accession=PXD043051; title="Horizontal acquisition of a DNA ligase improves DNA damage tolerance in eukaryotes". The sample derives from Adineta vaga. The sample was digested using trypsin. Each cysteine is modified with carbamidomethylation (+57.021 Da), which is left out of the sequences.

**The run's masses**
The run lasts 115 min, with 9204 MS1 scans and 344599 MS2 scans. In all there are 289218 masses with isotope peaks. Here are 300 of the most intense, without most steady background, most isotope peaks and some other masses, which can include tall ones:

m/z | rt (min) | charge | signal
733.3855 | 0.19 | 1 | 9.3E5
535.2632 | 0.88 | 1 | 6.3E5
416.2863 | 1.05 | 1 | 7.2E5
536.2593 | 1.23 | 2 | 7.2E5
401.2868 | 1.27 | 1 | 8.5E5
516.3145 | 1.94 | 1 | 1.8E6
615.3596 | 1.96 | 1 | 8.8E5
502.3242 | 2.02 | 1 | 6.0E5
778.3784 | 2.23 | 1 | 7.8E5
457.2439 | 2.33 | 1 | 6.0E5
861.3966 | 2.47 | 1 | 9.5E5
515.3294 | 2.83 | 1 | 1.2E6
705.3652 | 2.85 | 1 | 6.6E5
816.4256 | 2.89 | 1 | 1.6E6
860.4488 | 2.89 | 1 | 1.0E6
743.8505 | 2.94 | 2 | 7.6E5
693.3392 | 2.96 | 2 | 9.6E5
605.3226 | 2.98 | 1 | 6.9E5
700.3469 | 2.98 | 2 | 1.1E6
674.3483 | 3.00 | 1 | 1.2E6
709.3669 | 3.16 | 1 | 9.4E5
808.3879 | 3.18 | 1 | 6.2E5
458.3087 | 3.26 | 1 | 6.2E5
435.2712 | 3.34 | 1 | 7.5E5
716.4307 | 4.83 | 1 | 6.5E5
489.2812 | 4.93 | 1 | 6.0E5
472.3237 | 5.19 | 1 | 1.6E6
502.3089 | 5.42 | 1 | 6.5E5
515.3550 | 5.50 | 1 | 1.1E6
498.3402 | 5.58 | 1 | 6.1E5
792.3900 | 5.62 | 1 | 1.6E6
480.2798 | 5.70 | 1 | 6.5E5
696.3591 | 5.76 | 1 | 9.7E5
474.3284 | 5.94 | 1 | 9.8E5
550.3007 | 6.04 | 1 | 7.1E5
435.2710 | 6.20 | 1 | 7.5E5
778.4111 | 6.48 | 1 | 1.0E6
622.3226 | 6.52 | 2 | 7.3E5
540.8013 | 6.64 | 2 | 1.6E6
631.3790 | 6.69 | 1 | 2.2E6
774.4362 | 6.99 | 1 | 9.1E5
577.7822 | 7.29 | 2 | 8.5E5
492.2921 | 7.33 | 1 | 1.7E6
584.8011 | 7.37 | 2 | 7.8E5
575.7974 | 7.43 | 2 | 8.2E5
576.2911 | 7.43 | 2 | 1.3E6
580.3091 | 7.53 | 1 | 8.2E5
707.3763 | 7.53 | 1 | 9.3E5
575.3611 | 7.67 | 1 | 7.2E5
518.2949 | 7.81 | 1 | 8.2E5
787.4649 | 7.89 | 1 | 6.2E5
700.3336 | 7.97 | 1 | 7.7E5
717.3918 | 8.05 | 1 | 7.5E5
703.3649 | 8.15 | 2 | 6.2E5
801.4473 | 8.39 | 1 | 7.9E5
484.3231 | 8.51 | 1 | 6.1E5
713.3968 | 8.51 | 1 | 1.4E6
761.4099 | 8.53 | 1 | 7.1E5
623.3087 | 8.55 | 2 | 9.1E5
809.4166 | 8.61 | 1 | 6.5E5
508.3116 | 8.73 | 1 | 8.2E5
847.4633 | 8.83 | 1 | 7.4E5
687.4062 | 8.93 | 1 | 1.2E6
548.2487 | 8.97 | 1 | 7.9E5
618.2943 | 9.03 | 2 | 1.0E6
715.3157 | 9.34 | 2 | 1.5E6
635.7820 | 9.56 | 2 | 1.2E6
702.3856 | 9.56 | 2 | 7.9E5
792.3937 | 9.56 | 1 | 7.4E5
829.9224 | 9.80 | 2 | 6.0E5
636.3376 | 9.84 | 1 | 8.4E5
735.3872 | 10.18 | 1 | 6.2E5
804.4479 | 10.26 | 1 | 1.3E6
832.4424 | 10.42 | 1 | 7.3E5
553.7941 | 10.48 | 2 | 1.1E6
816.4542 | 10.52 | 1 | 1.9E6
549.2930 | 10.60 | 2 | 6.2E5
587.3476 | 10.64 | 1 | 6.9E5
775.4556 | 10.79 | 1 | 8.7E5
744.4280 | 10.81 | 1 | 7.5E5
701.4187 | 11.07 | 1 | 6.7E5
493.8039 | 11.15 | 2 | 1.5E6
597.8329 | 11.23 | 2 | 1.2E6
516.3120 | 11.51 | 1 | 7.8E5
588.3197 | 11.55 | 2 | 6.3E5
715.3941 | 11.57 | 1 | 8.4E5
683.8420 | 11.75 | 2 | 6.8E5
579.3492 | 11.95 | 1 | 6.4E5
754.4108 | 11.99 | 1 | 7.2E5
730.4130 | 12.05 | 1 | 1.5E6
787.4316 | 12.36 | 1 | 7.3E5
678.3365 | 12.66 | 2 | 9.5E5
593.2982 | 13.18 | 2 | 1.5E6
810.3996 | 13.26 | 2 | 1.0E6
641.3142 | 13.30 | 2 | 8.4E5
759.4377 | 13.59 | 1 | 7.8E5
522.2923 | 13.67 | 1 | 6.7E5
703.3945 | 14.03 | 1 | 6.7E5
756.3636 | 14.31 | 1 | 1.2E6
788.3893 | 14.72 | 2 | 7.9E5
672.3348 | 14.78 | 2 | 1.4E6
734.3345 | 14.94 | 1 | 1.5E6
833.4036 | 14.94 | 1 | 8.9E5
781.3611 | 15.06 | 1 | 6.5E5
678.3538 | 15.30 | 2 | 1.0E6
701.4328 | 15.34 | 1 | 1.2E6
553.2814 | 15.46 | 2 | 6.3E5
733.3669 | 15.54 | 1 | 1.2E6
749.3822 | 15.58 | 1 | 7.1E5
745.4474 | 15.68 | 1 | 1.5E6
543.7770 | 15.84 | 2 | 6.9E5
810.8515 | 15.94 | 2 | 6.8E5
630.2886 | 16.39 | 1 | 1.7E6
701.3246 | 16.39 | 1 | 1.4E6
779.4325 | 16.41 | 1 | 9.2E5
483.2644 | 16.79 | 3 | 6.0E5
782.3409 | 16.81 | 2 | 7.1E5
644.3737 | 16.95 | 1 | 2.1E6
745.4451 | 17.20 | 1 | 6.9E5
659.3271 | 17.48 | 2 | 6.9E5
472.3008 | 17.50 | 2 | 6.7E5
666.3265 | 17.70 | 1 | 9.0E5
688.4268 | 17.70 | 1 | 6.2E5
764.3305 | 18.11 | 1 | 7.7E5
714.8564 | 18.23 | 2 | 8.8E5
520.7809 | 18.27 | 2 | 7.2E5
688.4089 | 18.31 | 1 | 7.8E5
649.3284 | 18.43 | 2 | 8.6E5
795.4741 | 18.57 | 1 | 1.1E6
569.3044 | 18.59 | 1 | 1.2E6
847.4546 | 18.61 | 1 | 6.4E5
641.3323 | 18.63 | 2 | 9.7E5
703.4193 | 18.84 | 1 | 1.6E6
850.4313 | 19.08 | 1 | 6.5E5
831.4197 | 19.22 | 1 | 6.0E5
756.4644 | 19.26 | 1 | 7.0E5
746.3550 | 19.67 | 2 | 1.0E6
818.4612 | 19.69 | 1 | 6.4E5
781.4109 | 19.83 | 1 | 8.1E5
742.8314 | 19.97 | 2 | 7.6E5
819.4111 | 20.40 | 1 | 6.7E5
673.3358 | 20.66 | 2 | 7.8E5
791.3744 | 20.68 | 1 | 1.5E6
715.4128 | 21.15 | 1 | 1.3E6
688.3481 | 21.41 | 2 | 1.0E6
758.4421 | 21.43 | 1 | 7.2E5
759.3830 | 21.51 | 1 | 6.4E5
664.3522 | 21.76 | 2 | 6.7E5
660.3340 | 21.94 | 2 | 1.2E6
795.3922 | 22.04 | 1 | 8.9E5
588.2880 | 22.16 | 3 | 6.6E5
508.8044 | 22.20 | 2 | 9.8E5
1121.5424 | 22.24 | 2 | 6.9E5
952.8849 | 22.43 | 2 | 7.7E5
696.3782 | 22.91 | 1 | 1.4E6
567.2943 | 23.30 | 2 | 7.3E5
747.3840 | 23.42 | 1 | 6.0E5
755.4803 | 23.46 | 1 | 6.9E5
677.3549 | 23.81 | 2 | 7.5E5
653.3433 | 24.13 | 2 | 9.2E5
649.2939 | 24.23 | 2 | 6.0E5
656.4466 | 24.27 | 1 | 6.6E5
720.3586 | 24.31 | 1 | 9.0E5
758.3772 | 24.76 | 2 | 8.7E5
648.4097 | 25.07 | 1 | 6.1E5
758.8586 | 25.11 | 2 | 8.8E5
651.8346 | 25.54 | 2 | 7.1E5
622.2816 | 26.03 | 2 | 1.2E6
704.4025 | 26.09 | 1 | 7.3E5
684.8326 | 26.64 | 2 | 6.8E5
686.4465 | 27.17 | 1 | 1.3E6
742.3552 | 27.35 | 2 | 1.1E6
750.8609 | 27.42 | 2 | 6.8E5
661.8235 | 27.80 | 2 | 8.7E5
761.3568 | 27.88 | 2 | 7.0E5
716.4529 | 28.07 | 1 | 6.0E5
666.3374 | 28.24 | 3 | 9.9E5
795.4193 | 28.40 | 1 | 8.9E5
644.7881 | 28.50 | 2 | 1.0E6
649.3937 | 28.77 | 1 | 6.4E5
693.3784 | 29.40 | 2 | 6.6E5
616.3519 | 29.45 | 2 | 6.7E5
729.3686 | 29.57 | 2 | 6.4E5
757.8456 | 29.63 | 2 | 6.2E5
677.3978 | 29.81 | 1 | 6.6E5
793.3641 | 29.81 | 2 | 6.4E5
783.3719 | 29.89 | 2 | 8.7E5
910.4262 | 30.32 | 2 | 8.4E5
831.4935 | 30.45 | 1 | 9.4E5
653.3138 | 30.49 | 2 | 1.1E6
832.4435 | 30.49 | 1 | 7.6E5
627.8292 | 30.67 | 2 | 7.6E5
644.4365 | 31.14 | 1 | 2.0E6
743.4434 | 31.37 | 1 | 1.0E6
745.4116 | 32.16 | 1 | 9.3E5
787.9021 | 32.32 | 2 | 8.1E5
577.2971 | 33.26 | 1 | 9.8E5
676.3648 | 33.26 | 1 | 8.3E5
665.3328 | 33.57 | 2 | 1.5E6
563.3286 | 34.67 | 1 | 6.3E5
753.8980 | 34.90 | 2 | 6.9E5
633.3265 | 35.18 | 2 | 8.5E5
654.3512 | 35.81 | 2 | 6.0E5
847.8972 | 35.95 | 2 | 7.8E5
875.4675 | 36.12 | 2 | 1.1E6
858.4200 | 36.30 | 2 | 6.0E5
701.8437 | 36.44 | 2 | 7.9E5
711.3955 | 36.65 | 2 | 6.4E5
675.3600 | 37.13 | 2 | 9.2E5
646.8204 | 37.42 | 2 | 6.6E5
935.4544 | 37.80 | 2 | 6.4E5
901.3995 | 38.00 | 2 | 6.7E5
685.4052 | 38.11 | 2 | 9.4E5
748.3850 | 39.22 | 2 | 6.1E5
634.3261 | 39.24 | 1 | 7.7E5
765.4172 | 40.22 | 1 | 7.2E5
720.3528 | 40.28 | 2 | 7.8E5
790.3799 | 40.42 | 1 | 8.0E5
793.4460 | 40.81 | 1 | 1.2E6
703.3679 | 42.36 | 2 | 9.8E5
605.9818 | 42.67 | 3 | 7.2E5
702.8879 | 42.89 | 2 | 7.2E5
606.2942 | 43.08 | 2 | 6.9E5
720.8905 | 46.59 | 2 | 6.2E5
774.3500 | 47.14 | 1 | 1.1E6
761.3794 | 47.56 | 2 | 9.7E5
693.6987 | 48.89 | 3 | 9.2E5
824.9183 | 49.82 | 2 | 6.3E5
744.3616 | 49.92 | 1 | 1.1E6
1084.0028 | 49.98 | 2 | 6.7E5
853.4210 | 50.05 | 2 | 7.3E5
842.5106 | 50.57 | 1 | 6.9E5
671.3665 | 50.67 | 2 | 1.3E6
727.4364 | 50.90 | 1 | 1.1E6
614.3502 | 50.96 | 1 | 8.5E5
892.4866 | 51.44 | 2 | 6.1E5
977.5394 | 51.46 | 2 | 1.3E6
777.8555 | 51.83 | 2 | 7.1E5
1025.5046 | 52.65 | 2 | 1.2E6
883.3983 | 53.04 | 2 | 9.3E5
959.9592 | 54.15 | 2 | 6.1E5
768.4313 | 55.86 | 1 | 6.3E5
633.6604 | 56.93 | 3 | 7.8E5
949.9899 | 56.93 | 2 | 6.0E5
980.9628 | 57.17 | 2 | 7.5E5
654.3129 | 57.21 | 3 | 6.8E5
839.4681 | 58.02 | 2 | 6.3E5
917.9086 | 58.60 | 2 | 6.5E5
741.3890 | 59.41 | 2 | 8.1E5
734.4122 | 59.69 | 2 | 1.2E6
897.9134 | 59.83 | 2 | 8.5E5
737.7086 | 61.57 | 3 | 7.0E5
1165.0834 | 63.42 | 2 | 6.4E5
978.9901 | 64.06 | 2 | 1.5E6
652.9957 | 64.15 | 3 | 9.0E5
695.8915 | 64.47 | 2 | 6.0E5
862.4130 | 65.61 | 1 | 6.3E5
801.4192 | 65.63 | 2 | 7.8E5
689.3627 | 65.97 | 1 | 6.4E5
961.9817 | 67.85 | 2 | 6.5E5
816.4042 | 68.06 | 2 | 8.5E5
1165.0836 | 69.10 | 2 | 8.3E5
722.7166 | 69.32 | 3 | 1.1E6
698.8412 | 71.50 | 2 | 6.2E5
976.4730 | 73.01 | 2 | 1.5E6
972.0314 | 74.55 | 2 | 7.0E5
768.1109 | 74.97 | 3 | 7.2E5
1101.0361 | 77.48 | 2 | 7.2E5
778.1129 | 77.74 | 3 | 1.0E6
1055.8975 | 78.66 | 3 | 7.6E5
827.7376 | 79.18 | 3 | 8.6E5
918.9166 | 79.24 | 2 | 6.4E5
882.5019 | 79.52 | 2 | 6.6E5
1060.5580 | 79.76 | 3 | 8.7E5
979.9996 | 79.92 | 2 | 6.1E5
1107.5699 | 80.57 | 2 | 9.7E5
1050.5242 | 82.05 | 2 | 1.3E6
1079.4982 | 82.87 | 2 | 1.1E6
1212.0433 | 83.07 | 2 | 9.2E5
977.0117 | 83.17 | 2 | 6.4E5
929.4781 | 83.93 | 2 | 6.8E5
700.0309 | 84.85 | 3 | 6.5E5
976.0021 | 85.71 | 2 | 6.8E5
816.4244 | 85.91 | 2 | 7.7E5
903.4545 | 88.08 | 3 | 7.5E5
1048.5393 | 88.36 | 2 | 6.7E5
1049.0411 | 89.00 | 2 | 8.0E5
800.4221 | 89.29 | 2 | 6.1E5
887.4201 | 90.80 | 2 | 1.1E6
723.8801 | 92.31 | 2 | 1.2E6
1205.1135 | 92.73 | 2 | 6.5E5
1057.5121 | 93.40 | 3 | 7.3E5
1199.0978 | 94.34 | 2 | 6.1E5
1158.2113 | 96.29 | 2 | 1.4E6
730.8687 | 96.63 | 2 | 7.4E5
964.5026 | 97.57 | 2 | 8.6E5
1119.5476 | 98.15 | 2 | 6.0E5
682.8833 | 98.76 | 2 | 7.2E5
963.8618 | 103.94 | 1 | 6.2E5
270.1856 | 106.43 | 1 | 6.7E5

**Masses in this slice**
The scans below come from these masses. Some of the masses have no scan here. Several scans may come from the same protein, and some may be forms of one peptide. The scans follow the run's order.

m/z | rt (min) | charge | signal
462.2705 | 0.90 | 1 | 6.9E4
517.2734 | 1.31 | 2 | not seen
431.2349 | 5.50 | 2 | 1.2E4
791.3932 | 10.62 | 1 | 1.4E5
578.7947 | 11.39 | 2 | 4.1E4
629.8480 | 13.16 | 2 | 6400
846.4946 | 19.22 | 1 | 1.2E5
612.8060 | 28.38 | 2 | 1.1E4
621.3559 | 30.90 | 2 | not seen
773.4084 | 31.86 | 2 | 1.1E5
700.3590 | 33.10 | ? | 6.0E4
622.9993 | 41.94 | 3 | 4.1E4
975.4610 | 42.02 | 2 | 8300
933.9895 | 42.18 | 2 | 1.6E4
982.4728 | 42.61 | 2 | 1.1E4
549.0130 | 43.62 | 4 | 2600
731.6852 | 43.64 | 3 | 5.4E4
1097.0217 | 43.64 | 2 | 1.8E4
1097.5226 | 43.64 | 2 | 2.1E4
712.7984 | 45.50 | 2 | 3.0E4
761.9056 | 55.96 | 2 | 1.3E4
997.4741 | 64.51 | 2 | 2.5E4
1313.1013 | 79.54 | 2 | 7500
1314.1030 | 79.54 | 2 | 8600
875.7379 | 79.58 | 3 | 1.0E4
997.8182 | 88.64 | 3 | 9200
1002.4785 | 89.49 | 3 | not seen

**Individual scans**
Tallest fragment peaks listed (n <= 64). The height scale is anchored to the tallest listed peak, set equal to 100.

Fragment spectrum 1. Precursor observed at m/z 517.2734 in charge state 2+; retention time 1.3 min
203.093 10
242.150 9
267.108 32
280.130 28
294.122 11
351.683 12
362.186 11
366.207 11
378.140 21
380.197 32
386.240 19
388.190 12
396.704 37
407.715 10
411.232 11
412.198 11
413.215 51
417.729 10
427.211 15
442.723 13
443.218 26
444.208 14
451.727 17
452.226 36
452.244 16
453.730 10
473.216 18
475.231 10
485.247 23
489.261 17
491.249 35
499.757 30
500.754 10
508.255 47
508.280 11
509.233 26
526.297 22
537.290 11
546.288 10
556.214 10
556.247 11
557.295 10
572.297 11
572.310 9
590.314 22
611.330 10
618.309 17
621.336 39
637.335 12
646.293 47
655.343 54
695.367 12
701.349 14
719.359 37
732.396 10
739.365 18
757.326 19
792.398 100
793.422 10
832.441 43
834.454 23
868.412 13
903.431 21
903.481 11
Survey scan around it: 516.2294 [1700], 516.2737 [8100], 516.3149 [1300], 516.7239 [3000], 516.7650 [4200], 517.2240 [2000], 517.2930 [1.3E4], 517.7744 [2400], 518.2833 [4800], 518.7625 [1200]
ID: LQHEIHEK (strong, 95%)
Marked peaks:
242.150,b2
362.186,b3-NH3
388.190,y6-NH3++
396.704,y6++
413.215,y3
451.727,y7-H2O++
452.226,y7-NH3++
508.255,b4
509.233,internal-EIHE
526.297,y4
621.336,b5
637.335,y5-H2O
655.343,y5
792.398,y6
903.431,y7-NH3

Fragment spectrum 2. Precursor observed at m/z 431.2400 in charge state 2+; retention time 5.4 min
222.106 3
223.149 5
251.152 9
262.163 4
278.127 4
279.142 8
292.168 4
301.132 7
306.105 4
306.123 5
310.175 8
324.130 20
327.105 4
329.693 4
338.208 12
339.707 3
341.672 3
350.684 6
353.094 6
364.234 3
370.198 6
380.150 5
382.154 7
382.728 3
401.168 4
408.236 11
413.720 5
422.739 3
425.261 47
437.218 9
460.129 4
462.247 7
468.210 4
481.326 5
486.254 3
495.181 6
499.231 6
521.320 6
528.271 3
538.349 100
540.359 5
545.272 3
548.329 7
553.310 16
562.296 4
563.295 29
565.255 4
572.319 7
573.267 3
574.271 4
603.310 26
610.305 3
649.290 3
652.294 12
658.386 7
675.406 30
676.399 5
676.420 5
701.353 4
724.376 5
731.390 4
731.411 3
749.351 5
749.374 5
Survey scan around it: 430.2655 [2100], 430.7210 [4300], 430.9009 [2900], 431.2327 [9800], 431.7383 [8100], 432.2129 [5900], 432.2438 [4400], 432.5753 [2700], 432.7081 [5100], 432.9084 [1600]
ID: DAHLHIR (strong, 95%)
Marked peaks:
251.152,internal-HL
306.123,b3-H2O
324.130,b3
329.693,y5-NH3++
338.208,y5++
364.234,internal-LHI
408.236,y3-NH3
425.261,y3
437.218,b4
521.320,y4-NH3
538.349,y4
574.271,b5
658.386,y5-NH3
675.406,y5

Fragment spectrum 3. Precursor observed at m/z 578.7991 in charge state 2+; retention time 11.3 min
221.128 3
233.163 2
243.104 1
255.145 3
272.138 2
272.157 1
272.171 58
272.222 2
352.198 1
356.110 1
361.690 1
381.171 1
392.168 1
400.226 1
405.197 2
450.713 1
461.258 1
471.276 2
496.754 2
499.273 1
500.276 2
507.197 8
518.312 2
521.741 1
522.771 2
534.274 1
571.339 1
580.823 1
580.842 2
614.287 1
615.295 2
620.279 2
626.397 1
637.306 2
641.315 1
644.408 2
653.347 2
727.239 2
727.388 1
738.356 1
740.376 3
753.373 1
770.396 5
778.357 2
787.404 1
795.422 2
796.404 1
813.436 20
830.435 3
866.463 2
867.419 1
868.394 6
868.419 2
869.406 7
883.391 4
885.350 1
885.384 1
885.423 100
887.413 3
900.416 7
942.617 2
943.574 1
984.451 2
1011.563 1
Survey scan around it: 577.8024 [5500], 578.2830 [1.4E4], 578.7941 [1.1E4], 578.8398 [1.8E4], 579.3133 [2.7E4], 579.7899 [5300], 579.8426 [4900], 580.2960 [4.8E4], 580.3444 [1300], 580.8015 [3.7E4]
ID: FTIHDRDPR (strong, 85%)
Marked peaks:
221.128,a2
255.145,y2-NH3
272.138,internal-DR
272.157,y4++
272.171,y2
352.198,internal-TIH
471.276,a4
496.754,y8-NH3++
499.273,b4
614.287,b5
753.373,b6-NH3
770.396,b6
778.357,y6-NH3
867.419,b7-H2O
868.394,b7-NH3
868.419,b7-H2O M+1
885.423,b7

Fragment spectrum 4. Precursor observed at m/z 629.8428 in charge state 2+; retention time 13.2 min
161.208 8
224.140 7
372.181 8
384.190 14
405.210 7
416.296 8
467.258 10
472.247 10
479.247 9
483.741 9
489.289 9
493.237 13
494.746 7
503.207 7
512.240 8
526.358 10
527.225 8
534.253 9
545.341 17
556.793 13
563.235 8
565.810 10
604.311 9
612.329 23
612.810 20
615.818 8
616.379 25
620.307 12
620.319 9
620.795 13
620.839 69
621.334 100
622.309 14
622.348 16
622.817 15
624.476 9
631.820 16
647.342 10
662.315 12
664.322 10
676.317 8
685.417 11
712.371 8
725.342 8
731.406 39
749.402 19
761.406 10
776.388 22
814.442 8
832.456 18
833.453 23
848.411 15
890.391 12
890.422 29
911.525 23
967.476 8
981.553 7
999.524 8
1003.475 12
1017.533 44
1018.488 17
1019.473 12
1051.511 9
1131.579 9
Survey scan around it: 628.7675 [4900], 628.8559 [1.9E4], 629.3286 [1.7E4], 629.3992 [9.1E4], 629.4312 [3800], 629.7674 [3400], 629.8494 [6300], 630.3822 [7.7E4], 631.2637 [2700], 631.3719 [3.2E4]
ID: QLGQTDAELRK (very strong, 99%)
Marked peaks:
224.140,b2-H2O
416.296,y3
472.247,y8-NH3++
545.341,y4
556.793,b10++
565.810,y10++
616.379,y5
620.839,precursor-H2O++
621.334,precursor-NH3++
731.406,y6
814.442,y7-H2O
832.456,y7
999.524,y9-H2O
1017.533,y9

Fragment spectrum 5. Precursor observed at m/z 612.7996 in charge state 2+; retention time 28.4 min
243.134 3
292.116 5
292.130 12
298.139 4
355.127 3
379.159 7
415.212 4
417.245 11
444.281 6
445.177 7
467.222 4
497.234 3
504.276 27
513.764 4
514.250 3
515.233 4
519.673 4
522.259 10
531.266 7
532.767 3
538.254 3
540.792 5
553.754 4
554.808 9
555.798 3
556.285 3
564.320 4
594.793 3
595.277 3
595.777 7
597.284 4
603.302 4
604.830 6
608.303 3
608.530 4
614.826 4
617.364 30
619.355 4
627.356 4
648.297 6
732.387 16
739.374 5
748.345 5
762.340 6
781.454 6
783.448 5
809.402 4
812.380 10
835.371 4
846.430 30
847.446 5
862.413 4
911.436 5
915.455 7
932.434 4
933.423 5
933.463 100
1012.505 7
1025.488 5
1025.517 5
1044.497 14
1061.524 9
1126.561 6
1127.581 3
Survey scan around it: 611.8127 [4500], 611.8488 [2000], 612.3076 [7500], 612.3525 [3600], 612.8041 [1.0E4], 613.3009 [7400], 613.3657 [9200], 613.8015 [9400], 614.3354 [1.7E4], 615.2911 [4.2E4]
ID: YQSNDISLER (very strong, 99%)
Marked peaks:
243.134,internal-LE
292.130,b2
379.159,b3
415.212,y7-NH3++
417.245,y3
504.276,y4
522.259,y9-H2O++
531.266,y9++
617.364,y5
732.387,y6
846.430,y7
915.455,y8-H2O
933.463,y8
1044.497,y9-NH3
1061.524,y9

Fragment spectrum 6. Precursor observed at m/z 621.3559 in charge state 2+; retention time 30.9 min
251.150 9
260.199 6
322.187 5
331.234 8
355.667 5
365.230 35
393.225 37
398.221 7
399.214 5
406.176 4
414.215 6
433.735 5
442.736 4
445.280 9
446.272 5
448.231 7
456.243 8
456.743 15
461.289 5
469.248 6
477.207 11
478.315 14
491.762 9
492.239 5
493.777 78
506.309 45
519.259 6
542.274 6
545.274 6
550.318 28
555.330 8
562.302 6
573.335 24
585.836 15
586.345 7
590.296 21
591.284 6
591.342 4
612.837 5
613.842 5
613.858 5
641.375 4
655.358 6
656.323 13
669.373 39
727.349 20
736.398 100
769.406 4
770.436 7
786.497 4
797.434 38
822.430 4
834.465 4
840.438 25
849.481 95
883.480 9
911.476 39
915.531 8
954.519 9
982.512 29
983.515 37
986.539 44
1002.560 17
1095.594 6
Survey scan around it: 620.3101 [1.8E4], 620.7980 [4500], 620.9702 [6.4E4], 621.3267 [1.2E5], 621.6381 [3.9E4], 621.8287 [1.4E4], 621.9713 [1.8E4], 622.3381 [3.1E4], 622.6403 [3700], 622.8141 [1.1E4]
ID: AALHLYQNALK (very strong, 99%)
Marked peaks:
251.150,internal-LH
260.199,y2
322.187,internal-ALH
331.234,y3
365.230,a4
393.225,b4
399.214,b7++
414.215,internal-HLY
445.280,y4
456.243,b8++
477.207,internal-YQNA
478.315,a5
491.762,b9++
493.777,y8++
506.309,b5
519.259,internal-LYQN
542.274,internal-HLYQ
550.318,y9++
573.335,y5
585.836,y10++
612.837,precursor-NH3++
641.375,a6
669.373,b6
736.398,y6
797.434,b7
849.481,y7
883.480,a8
911.476,b8
954.519,a9
982.512,b9
986.539,y8
1095.594,b10

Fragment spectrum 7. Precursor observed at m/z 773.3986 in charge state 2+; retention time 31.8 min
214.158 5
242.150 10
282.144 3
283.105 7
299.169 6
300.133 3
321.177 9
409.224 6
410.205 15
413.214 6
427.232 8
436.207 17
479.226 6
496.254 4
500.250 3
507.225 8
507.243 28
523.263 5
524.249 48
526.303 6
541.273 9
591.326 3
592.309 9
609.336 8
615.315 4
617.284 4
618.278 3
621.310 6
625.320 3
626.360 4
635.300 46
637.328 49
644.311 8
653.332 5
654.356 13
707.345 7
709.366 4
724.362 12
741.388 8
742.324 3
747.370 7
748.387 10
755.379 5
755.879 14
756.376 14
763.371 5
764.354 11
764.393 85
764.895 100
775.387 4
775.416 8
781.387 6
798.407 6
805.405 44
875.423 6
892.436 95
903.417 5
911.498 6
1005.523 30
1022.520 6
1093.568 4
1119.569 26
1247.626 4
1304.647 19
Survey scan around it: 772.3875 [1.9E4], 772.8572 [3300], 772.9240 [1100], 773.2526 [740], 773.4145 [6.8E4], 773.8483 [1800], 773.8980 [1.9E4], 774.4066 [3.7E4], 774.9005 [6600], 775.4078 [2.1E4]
ID: QGLQNISVAIETCL (weak, 40%) / QGLQNIVSAIETCL (very weak, 15%)
Two adjacent residues could be the other way round.
Marked peaks (best match):
242.150,internal-LQ
282.144,b3-NH3
299.169,b3
409.224,b4-H2O
410.205,b4-NH3
413.214,internal-GLQN
427.232,b4
523.263,b5-H2O
524.249,b5-NH3
541.273,b5
617.284,y5-H2O
626.360,a6
635.300,y5
637.328,b6-NH3
654.356,b6
724.362,b7-NH3
741.388,b7
764.393,precursor-H2O++
764.895,precursor-NH3++
805.405,y7
892.436,y8
911.498,b9
1005.523,y9
1119.569,y10
1247.626,y11

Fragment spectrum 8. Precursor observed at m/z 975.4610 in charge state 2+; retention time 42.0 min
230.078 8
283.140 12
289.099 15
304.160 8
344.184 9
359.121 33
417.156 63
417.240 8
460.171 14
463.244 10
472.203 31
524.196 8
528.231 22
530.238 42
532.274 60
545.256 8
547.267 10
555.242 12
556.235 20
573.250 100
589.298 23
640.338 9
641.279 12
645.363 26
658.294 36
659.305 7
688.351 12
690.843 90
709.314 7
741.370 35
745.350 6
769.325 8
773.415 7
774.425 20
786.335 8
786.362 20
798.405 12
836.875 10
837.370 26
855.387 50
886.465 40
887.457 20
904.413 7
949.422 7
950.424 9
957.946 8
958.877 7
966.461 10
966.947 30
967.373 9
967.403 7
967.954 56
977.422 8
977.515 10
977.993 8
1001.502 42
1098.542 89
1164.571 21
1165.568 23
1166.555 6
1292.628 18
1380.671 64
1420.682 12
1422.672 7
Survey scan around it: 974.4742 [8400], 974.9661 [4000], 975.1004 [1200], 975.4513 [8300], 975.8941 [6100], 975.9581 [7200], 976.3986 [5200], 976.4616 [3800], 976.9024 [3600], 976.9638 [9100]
ID: CQQLQQYNNQIDLER (very strong, 99%)
Marked peaks:
289.099,b2
304.160,y2
417.156,b3
417.240,y3
530.238,b4
532.274,y4
641.279,b5-NH3
645.363,y5
658.294,b5
769.325,b6-NH3
773.415,y6
786.362,b6
887.457,y7
949.422,b7
966.461,precursor-H2O++
966.947,precursor-NH3++
1001.502,y8
1164.571,y9
1165.568,y9 M+1
1292.628,y10
1420.682,y11

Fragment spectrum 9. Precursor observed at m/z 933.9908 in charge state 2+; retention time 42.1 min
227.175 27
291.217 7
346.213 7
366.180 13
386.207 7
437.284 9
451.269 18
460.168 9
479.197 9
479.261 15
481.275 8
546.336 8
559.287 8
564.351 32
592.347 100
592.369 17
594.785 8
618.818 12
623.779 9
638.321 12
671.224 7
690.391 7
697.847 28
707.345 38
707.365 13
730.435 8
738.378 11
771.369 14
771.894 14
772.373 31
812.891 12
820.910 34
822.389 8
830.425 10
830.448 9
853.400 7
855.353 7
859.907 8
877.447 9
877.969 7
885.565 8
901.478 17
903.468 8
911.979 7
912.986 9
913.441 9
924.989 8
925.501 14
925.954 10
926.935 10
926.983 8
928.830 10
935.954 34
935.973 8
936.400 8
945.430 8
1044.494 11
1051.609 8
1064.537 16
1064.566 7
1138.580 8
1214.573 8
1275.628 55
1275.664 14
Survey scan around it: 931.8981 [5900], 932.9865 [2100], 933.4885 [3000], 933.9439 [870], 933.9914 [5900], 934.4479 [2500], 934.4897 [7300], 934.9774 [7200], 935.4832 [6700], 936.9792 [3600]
ID: ILVEHPNYATNIETPR (very strong, 99%)
Marked peaks:
227.175,b2
366.180,internal-VEH
437.284,b4-H2O
479.261,internal-LVEH
564.351,a5
592.347,b5
638.321,y11++
697.847,y12-H2O++
771.369,y13++
820.910,y14++
830.425,y7
877.447,y15++
901.478,y8
924.989,precursor-H2O++
1064.537,y9
1138.580,b10
1275.628,y11

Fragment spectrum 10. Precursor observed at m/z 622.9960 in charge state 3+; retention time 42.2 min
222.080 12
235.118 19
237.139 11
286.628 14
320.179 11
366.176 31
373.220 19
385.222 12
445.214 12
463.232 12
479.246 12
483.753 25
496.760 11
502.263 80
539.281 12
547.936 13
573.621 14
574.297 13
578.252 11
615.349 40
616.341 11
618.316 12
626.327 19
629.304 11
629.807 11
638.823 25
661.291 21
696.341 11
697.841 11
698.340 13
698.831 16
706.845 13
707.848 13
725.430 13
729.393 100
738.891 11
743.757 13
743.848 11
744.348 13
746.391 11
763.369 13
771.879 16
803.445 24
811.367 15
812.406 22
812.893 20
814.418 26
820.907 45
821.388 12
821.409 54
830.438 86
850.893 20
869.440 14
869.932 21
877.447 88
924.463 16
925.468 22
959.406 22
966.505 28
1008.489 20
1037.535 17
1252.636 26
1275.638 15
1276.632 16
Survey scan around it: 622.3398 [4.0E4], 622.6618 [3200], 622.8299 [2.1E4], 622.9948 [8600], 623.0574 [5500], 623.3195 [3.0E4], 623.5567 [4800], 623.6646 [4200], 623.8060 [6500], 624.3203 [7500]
The same neutral mass as scan 9, at another charge and at about the same time. The peaks in common include scan 9's y7, y11, y14++ and y15++.
ID: ILVEHPNYATNIETPR (very strong, 99%)
Marked peaks:
235.118,internal-HP
366.176,internal-VEH
373.220,y3
463.232,internal-VEHP
483.753,b8++
502.263,y4
615.349,y5
618.316,b11-NH3++
629.807,y11-NH3++
661.291,internal-PNYATN
697.841,y12-H2O++
698.340,y12-NH3++
706.845,y12++
729.393,y6
803.445,b7
812.406,y14-NH3++
820.907,y14++
821.409,y14++ M+1
830.438,y7
877.447,y15++
966.505,b8
1037.535,b9
1252.636,b11
1275.638,y11
1276.632,y11 M+1

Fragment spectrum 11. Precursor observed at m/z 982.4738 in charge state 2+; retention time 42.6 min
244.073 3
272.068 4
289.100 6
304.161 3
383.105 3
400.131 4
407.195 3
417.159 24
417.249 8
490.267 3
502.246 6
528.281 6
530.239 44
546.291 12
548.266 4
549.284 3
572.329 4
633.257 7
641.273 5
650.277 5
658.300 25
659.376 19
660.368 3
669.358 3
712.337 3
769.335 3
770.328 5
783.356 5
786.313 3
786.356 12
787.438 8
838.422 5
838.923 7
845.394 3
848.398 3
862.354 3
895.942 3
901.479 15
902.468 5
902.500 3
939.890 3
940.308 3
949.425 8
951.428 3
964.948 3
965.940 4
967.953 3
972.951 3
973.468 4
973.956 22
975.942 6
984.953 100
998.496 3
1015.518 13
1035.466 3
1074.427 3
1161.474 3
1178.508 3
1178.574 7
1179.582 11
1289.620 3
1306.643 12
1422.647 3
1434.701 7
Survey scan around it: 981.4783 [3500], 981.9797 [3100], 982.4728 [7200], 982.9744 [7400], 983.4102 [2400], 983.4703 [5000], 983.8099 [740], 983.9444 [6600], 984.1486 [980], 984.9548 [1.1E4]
ID: CQQLQQYNNQLELER (moderate, 65%) / CQQLQQYNNQIELER (very weak, 30%)
Leucine and isoleucine cannot be told apart here.
Marked peaks (best match):
272.068,b2-NH3
289.100,b2
304.161,y2
400.131,b3-NH3
417.159,b3
417.249,y3
502.246,a4
528.281,y4-H2O
530.239,b4
546.291,y4
641.273,b5-NH3
658.300,b5
659.376,y5
769.335,b6-NH3
786.356,b6
787.438,y6
838.422,y13++
838.923,y13++ M+1
901.479,y7
902.468,y14++
949.425,b7
973.468,precursor-H2O++
973.956,precursor-NH3++
998.496,y8-NH3
1015.518,y8
1178.574,y9
1289.620,y10-NH3
1306.643,y10
1434.701,y11

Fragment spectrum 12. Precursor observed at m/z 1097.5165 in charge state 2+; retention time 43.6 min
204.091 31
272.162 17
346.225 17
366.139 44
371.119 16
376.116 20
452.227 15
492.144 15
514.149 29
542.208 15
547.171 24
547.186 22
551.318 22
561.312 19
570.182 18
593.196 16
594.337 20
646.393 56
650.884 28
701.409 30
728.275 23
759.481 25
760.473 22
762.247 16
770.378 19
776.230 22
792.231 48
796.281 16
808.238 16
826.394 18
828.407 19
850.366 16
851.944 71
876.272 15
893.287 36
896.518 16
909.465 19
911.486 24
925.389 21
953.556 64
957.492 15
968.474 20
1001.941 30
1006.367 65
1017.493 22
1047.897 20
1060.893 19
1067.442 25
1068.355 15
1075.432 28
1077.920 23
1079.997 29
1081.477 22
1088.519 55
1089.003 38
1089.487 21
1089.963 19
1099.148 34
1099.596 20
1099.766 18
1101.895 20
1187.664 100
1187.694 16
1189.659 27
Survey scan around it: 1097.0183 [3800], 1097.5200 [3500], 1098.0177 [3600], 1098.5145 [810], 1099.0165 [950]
ID: MEDDGEDTIPHGHITSLAVR via the M+1 peak (strong, 90%)
Marked peaks:
272.162,internal-SLA
376.116,b3
594.337,y11++
646.393,y6
650.884,y12++
701.409,y13++
759.481,y7
792.231,b7
851.944,y16++
893.287,b8
896.518,y8
909.465,y17++
953.556,y9
1006.367,b9
1088.519,precursor-NH3++
1187.664,y11

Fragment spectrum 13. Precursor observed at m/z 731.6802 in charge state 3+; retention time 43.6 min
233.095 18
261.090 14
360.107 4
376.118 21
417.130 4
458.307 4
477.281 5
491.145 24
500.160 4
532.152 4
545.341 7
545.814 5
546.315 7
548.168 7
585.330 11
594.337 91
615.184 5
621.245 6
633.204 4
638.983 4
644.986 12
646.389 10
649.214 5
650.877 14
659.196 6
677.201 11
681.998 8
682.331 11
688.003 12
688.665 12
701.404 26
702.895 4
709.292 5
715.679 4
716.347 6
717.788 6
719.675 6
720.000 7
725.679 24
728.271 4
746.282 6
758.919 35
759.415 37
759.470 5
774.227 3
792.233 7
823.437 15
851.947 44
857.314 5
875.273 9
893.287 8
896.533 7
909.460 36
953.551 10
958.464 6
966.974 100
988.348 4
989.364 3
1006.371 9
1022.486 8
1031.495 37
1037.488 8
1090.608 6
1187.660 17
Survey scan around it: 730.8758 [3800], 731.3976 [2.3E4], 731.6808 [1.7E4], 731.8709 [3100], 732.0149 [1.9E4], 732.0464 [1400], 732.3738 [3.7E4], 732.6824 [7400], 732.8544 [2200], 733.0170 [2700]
ID: MEDDGEDTIPHGHITSLAVR (very strong, 99%)
Marked peaks:
233.095,a2
261.090,b2
360.107,internal-EDD
376.118,b3
458.307,y4
477.281,y9++
491.145,b4
545.341,y5
545.814,y10++
548.168,b5
585.330,y11-H2O++
594.337,y11++
644.986,y18+++
646.389,y6
649.214,a6
650.877,y12++
659.196,b6-H2O
677.201,b6
688.003,y19+++
701.404,y13++
717.788,b13++
725.679,precursor-H2O+++
758.919,y14++
759.415,y14++ M+1
759.470,y7
774.227,b7-H2O
792.233,b7
823.437,y15++
851.947,y16++
875.273,b8-H2O
893.287,b8
896.533,y8
909.460,y17++
953.551,y9
958.464,y18-NH3++
966.974,y18++
988.348,b9-H2O
1006.371,b9
1022.486,y19-H2O++
1031.495,y19++
1090.608,y10
1187.660,y11

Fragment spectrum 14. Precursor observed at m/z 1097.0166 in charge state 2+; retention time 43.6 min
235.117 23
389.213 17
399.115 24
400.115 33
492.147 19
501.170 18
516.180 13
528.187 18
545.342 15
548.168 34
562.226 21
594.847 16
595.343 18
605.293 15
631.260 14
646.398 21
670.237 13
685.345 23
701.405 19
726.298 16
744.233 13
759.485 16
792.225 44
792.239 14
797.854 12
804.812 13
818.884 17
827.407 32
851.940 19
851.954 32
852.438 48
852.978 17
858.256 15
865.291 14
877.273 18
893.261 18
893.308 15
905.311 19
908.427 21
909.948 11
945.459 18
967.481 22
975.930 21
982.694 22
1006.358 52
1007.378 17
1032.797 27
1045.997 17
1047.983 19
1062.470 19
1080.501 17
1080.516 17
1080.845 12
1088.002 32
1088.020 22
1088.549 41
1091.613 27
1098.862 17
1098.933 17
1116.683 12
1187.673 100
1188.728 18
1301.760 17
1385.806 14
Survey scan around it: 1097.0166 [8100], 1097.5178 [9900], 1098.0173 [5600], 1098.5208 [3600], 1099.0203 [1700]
The same neutral mass as scan 13, at another charge and at about the same time. Shared peaks include that scan's b7, b9, y5, y6, y7, y11, y13++ and y16++.
ID: MEDDGEDTIPHGHITSLAVR (strong, 90%)
Marked peaks:
545.342,y5
548.168,b5
646.398,y6
701.405,y13++
759.485,y7
792.239,b7
851.954,y16++
1006.358,b9
1088.002,precursor-H2O++
1187.673,y11

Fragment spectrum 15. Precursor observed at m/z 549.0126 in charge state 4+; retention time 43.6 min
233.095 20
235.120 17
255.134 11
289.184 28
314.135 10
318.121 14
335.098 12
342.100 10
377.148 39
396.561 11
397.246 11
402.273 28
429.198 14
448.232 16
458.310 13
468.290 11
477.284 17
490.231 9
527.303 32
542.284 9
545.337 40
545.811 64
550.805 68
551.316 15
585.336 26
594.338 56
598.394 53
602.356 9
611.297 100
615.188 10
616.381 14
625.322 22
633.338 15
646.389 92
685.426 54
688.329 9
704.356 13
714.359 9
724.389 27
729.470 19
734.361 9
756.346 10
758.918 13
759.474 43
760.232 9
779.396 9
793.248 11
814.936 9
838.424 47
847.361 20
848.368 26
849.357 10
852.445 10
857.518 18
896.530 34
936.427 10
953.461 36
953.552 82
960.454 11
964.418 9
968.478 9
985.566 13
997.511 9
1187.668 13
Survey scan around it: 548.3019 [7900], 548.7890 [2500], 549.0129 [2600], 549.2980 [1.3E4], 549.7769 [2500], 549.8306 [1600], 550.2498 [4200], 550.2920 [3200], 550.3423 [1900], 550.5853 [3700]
Same neutral mass as scan 13, at another charge and at about the same time. Recurring here: scan 13's y7, y8, y9, y9++, y10++, y11, y11++ and y14++.
ID: MEDDGEDTIPHGHITSLAVR (strong, 90%)
Marked peaks:
233.095,a2
396.561,y11+++
429.198,internal-PHGH
458.310,y4
477.284,y9++
542.284,internal-PHGHI
545.337,y5
545.811,y10++
585.336,y11-H2O++
594.338,y11++
646.389,y6
758.918,y14++
759.474,y7
896.530,y8
953.552,y9
1187.668,y11

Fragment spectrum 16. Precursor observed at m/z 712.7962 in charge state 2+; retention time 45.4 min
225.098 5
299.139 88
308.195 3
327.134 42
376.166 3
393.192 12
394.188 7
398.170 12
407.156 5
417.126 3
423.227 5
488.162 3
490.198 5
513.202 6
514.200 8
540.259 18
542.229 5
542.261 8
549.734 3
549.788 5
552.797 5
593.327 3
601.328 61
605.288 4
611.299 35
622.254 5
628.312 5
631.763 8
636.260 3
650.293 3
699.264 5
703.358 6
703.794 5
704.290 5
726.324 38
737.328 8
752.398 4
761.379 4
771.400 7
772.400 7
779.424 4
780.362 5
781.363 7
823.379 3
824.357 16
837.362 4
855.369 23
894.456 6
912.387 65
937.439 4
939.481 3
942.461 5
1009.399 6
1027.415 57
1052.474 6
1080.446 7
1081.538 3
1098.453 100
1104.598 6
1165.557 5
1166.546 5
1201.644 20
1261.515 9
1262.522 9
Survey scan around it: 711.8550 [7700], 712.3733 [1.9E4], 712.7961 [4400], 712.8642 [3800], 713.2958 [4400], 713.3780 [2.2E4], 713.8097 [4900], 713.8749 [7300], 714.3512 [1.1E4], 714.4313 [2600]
ID: YYADGEDAFSMR (very strong, 99%)
Marked peaks:
299.139,a2
327.134,b2
376.166,y3-NH3
393.192,y3
398.170,b3
407.156,internal-YADG
417.126,internal-DGED
513.202,b4
540.259,y4
549.734,y10++
611.299,y5
622.254,y11-H2O++
699.264,b6
703.794,precursor-H2O++
704.290,precursor-H2O++ M+1
726.324,y6
837.362,y7-H2O
855.369,y7
912.387,y8
1009.399,y9-H2O
1027.415,y9
1080.446,y10-H2O
1098.453,y10
1261.515,y11
1262.522,y11 M+1

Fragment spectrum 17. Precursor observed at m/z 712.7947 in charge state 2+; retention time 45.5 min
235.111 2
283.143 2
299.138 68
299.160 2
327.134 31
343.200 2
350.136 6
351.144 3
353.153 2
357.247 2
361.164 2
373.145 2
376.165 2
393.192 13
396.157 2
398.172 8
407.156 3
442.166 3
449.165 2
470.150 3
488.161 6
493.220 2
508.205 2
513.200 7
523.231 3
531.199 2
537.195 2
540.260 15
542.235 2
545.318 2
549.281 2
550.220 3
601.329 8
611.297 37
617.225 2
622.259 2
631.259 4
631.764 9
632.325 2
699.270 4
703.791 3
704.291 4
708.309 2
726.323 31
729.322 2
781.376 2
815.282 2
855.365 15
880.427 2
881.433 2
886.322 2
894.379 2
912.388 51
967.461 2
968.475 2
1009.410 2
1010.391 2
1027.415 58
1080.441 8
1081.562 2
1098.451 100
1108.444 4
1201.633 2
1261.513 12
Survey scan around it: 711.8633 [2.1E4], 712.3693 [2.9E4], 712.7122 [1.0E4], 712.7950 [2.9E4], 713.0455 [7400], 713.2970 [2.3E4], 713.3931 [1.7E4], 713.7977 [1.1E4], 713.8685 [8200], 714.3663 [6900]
The same precursor as scan 16 and at about the same time. Shared peaks include scan 16's y4, y5, y6, y7, y8, y9, y10 and y11.
ID: YYADGEDAFSMR (very strong, 99%)
Marked peaks:
299.138,a2
327.134,b2
350.136,internal-YAD
376.165,y3-NH3
393.192,y3
398.172,b3
407.156,internal-YADG
513.200,b4
523.231,y4-NH3
540.260,y4
611.297,y5
622.259,y11-H2O++
631.259,y11++
699.270,b6
703.791,precursor-H2O++
704.291,precursor-H2O++ M+1
708.309,y6-H2O
726.323,y6
855.365,y7
894.379,y8-H2O
912.388,y8
1009.410,y9-H2O
1010.391,y9-NH3
1027.415,y9
1080.441,y10-H2O
1098.451,y10
1261.513,y11

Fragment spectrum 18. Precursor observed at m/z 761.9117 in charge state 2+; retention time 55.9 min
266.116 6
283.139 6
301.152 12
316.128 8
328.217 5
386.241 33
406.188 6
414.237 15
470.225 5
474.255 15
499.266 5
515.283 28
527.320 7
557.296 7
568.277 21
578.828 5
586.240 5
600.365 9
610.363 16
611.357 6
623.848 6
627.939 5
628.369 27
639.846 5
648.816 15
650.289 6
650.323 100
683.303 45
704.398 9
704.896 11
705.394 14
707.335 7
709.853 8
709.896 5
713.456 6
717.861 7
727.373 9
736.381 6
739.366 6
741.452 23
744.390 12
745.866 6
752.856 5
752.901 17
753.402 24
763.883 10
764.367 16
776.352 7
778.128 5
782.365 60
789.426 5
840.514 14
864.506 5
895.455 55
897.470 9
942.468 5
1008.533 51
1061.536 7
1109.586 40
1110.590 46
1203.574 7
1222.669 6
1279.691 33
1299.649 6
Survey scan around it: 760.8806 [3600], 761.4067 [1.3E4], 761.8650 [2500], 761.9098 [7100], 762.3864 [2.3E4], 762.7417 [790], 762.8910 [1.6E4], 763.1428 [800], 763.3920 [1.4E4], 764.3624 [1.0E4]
ID: EKGVTLLVDETYR (very strong, 99%)
Marked peaks:
386.241,a4
414.237,b4
515.283,b5
568.277,y4
610.363,b6-H2O
628.369,b6
683.303,y5
713.456,a7
741.452,b7
752.901,precursor-H2O++
753.402,precursor-NH3++
764.367,y6-H2O
782.365,y6
840.514,b8
895.455,y7
1008.533,y8
1109.586,y9
1110.590,y9 M+1

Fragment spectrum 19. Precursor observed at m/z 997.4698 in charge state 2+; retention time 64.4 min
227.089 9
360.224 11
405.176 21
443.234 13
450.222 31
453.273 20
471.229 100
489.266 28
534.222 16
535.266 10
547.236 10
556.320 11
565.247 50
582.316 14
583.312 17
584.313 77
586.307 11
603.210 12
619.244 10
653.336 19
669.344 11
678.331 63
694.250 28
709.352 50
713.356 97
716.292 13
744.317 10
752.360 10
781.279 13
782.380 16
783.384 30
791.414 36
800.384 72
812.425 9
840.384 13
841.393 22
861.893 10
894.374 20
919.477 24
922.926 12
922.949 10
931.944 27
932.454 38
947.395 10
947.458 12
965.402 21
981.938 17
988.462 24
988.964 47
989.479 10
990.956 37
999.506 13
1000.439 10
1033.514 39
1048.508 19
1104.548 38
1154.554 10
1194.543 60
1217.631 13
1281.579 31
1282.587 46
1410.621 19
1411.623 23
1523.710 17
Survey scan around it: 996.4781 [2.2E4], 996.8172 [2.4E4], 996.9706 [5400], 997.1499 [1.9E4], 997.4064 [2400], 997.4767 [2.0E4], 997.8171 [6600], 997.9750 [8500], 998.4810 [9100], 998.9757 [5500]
ID: MPIEIESPEQMGYENVK (very strong, 99%)
Marked peaks:
360.224,y3
443.234,a4
453.273,internal-PIEI
471.229,b4
489.266,y4
556.320,a5
582.316,internal-PIEIE
584.313,b5
669.344,internal-PIEIES
709.352,y6
713.356,b6
782.380,b7-H2O
800.384,b7
840.384,y7
922.949,y16-H2O++
931.944,y16++
988.462,precursor-H2O++
988.964,precursor-NH3++
1154.554,b10
1194.543,y10
1281.579,y11
1282.587,y11 M+1
1410.621,y12
1411.623,y12 M+1
1523.710,y13

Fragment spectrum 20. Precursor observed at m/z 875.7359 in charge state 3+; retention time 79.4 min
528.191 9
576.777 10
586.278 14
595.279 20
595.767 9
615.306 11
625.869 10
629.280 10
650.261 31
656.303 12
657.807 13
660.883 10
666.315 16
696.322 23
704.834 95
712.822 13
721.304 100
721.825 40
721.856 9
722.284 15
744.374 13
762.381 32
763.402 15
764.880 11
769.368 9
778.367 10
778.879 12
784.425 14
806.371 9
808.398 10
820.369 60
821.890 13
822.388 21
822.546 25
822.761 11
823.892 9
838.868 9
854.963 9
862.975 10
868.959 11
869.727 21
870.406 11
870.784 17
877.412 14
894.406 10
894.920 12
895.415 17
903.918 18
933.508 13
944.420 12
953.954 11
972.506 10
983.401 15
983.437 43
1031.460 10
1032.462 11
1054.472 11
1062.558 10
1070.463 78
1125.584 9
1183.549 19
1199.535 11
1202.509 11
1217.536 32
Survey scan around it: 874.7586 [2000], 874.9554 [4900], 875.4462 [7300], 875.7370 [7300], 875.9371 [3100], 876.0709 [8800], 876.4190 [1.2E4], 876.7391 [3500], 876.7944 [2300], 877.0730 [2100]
ID: YYFYHGLSWPQLSYVAEDDSGK (strong, 90%)
Marked peaks:
650.261,y6
656.303,y12++
657.807,b10++
696.322,y13-NH3++
704.834,y13++
712.822,b11-H2O++
721.304,y7
721.825,b11++
769.368,b12-H2O++
778.367,b12++
820.369,y8
821.890,b13++
822.388,b13++ M+1
869.727,precursor-H2O+++
894.406,b14-H2O++
894.920,b14-NH3++
895.415,b14-NH3++ M+1
944.420,b7
983.437,y9
1031.460,b8
1032.462,b8 M+1
1070.463,y10
1183.549,y11
1199.535,b9-H2O
1202.509,b20-H2O++
1217.536,b9

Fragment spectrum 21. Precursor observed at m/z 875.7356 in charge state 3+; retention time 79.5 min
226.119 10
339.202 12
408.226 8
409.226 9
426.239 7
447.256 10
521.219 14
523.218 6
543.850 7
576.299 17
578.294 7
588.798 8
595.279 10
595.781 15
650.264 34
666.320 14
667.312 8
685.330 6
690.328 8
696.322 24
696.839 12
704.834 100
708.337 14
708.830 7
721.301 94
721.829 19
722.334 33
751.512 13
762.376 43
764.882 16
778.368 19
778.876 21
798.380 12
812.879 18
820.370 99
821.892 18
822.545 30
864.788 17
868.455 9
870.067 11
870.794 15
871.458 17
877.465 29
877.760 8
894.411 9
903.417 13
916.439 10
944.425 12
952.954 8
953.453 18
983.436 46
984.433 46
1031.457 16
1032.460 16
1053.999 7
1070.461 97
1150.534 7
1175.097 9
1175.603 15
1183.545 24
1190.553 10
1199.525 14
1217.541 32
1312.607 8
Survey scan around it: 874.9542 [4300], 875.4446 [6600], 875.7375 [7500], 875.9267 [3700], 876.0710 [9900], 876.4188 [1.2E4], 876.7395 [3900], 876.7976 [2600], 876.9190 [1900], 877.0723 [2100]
Same precursor as scan 20 and at about the same time. The peaks in common include that scan's b13++, y6, y7, y8, y9, y10, y11 and y13++.
ID: YYFYHGLSWPQLSYVAEDDSGK (strong, 90%)
Marked peaks:
226.119,internal-PQ
339.202,internal-PQL
521.219,y5
650.264,y6
696.322,y13-NH3++
704.834,y13++
721.301,y7
721.829,b11++
778.368,b12++
778.876,b12++ M+1
812.879,b13-H2O++
820.370,y8
821.892,b13++
870.067,precursor-NH3+++
894.411,b14-H2O++
903.417,b14++
916.439,a7
944.425,b7
952.954,b15++
953.453,b15++ M+1
983.436,y9
984.433,y9 M+1
1031.457,b8
1032.460,b8 M+1
1070.461,y10
1183.545,y11
1199.525,b9-H2O
1217.541,b9

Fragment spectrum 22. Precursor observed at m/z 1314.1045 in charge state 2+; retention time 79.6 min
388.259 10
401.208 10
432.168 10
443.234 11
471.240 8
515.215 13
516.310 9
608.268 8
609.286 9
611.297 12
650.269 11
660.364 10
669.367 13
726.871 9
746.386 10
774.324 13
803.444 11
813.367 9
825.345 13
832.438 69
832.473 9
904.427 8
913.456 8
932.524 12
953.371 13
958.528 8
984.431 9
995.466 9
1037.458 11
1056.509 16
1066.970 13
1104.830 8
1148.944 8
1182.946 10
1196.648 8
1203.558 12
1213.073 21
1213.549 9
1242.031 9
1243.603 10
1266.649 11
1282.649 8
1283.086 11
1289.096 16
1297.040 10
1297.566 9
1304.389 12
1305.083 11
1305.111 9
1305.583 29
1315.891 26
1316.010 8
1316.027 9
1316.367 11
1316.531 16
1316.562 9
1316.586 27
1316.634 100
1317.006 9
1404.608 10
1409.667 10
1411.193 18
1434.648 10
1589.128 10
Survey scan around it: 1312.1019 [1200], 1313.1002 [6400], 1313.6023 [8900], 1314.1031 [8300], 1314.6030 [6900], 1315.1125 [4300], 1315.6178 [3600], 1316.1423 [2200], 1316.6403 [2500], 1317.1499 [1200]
ID: YYFYHGLSWPQLSYVAEDDSGK via the M+2 peak (weak, 50%) / MYHSNQSILCSDCNITFRSHR via the M+1 peak (very weak, 10%) / YYFYHGLSWPQ[+0.9840]LSYVAEDDSGK via the M+1 peak (very weak, 10%)
Marked peaks (best match):
650.269,y6
774.324,b5
813.367,b13-NH3++

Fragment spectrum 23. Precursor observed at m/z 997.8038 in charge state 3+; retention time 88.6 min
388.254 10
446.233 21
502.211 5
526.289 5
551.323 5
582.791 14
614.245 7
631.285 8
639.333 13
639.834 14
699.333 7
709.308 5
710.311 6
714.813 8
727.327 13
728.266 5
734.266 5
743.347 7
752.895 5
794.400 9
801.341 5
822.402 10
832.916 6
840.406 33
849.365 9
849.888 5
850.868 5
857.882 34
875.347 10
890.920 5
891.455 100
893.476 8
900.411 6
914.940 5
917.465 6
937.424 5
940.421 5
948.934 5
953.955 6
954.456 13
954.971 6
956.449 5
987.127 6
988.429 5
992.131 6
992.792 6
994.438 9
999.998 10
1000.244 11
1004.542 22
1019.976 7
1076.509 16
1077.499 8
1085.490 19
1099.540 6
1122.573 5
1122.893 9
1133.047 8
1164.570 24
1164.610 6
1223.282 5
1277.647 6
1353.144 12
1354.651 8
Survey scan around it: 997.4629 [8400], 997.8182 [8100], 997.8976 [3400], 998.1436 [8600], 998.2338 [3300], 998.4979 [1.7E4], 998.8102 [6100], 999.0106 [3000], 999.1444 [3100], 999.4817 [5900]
ID: NATPDDLINMQNCNLLCLPENYQLK (very strong, 99%)
Marked peaks:
388.254,y3
446.233,y7++
502.211,internal-NCNL
551.323,y4
582.791,y9++
614.245,b6
639.333,y10++
639.834,y10++ M+1
699.333,a7
709.308,b7-H2O
710.311,b7-NH3
727.327,b7
752.895,y12++
794.400,y6
822.402,b8-H2O
832.916,y13++
840.406,b8
891.455,y7
937.424,b9-NH3
953.955,y15++
954.456,b9
992.131,precursor-NH3+++
1004.542,y8
1076.509,y17++
1085.490,b10
1133.047,y18++
1164.570,y9
1277.647,y10
1353.144,y22++

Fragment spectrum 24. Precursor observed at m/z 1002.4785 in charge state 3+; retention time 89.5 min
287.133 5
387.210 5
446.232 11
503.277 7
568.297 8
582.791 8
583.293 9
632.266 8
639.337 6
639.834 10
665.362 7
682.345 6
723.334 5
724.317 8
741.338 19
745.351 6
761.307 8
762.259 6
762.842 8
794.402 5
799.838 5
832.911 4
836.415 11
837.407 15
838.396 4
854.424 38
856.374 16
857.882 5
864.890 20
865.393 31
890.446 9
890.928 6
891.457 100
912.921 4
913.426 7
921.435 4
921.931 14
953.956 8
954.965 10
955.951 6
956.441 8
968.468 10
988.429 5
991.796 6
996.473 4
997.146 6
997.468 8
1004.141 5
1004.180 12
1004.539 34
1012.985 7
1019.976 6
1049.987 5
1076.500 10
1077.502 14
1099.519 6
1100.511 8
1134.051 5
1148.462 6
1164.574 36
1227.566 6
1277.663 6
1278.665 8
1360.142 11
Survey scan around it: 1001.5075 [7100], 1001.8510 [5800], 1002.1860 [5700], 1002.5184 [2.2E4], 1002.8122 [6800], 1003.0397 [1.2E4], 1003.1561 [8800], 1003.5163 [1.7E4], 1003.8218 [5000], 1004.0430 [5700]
ID: NATPEDLINMQNCNLLCLPENYQLK (very strong, 99%)
Marked peaks:
287.133,b3
446.232,y7++
568.297,internal-PEDLI
582.791,y9++
583.293,y9++ M+1
632.266,internal-PENYQ
639.337,y10++
665.362,y5
682.345,internal-PEDLIN
723.334,b7-H2O
724.317,b7-NH3
741.338,b7
745.351,internal-PENYQL
794.402,y6
832.911,y13++
836.415,b8-H2O
837.407,b8-NH3
854.424,b8
891.457,y7
953.956,y15++
968.468,b9
996.473,precursor-H2O+++
1004.539,y8
1076.500,y17++
1099.519,b10
1164.574,y9
1227.566,b11
1277.663,y10
1278.665,y10 M+1
1360.142,y22++

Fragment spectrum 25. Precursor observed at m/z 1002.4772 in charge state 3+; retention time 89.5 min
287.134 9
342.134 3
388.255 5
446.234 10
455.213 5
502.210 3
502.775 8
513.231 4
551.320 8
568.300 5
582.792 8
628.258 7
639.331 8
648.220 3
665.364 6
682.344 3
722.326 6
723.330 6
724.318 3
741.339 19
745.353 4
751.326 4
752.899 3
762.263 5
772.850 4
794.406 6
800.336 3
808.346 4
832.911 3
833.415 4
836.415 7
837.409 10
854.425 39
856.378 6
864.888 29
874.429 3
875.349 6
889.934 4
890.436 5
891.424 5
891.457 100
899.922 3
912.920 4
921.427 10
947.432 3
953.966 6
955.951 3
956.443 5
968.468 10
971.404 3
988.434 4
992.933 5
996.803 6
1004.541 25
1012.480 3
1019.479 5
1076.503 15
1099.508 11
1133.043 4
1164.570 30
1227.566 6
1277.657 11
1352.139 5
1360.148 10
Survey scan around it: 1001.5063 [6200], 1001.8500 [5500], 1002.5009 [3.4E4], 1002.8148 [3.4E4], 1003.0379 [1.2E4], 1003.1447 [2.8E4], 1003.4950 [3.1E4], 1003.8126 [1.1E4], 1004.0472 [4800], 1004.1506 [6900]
Same precursor as scan 24 and at about the same time. Recurring here: scan 24's y9, y9++, y10, y10++, y13++, y15++, y17++ and y22++.
ID: NATPEDLINMQNCNLLCLPENYQLK (very strong, 99%)
Marked peaks:
287.134,b3
388.255,y3
446.234,y7++
455.213,internal-PEDL
502.210,internal-NCNL
502.775,y8++
513.231,b5
551.320,y4
568.300,internal-PEDLI
582.792,y9++
628.258,b6
639.331,y10++
665.364,y5
682.344,internal-PEDLIN
723.330,b7-H2O
724.318,b7-NH3
741.339,b7
745.353,internal-PENYQL
752.899,y12++
794.406,y6
832.911,y13++
833.415,y13++ M+1
836.415,b8-H2O
854.425,b8
874.429,y7-NH3
889.934,y14++
890.436,y14++ M+1
891.457,y7
953.966,y15++
968.468,b9
996.803,precursor-NH3+++
1004.541,y8
1019.479,y16++
1076.503,y17++
1099.508,b10
1133.043,y18++
1164.570,y9
1227.566,b11
1277.657,y10
1360.148,y22++

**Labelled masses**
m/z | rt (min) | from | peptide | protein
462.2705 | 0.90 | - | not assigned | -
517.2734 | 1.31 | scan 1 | LQHEIHEK | a variant or close relative of Aminotransferase class I/classII large domain-containing protein (A0A814JJI3)
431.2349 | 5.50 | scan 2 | DAHLHIR | Aminotransferase class I/classII large domain-containing protein (A0A814JJI3)
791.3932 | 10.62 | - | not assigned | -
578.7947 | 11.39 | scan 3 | FTIHDRDPR | N-terminal amino-acid N(alpha)-acetyltransferase NatA (A0A818IW59)
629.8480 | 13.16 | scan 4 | QLGQTDAELRK | Aminotransferase class I/classII large domain-containing protein (A0A814JJI3)
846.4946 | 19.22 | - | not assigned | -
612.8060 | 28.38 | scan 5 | YQSNDISLER | a variant or close relative of Aminotransferase class I/classII large domain-containing protein (A0A814JJI3)
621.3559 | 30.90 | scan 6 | AALHLYQNALK | N-terminal amino-acid N(alpha)-acetyltransferase NatA (A0A818IW59)
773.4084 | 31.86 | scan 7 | QGLQNISVAIETCL (only a guess) | -
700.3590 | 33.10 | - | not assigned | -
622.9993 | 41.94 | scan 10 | ILVEHPNYATNIETPR | Aminotransferase class I/classII large domain-containing protein (A0A814JJI3)
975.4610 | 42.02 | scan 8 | CQQLQQYNNQIDLER | a variant or close relative of Aminotransferase class I/classII large domain-containing protein (A0A814JJI3)
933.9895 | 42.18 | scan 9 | ILVEHPNYATNIETPR | Aminotransferase class I/classII large domain-containing protein (A0A814JJI3)
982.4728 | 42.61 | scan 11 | CQQLQQYNNQLELER (I or L uncertain) | Aminotransferase class I/classII large domain-containing protein (A0A814JJI3)
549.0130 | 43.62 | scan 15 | MEDDGEDTIPHGHITSLAVR | N-terminal amino-acid N(alpha)-acetyltransferase NatA (A0A818IW59)
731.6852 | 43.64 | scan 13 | MEDDGEDTIPHGHITSLAVR | N-terminal amino-acid N(alpha)-acetyltransferase NatA (A0A818IW59)
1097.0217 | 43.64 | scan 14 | MEDDGEDTIPHGHITSLAVR | N-terminal amino-acid N(alpha)-acetyltransferase NatA (A0A818IW59)
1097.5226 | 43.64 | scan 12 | MEDDGEDTIPHGHITSLAVR via the M+1 peak | N-terminal amino-acid N(alpha)-acetyltransferase NatA (A0A818IW59)
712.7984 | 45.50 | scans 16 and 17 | YYADGEDAFSMR | N-terminal amino-acid N(alpha)-acetyltransferase NatA (A0A818IW59)
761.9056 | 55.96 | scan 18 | EKGVTLLVDETYR | Aminotransferase class I/classII large domain-containing protein (A0A814JJI3)
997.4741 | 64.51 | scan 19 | MPIEIESPEQMGYENVK | Aminotransferase class I/classII large domain-containing protein (A0A814JJI3)
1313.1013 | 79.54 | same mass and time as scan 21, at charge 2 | YYFYHGLSWPQLSYVAEDDSGK | N-terminal amino-acid N(alpha)-acetyltransferase NatA (A0A818IW59)
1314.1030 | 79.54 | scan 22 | YYFYHGLSWPQLSYVAEDDSGK via the M+2 peak (only a guess) | N-terminal amino-acid N(alpha)-acetyltransferase NatA (A0A818IW59), if the peptide is right
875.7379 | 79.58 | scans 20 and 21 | YYFYHGLSWPQLSYVAEDDSGK | N-terminal amino-acid N(alpha)-acetyltransferase NatA (A0A818IW59)
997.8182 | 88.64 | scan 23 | NATPDDLINMQNCNLLCLPENYQLK | N-terminal amino-acid N(alpha)-acetyltransferase NatA (A0A818IW59)
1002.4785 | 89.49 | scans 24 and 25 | NATPEDLINMQNCNLLCLPENYQLK | a variant or close relative of N-terminal amino-acid N(alpha)-acetyltransferase NatA (A0A818IW59)

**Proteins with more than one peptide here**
- Scans 1, 2, 4, 5, 8, 9, 10, 11, 18 and 19: 9 peptides of Aminotransferase class I/classII large domain-containing protein (XAT740_LOCUS15039, A0A814JJI3, Adineta ricciae) or of its close relatives.
- Scans 3, 6, 12, 13, 14, 15, 16, 17, 20, 21, 23, 24 and 25: 7 peptides of N-terminal amino-acid N(alpha)-acetyltransferase NatA (JYZ213_LOCUS36354, A0A818IW59, Adineta steineri) or of its close relatives. Scan 22 may belong here too.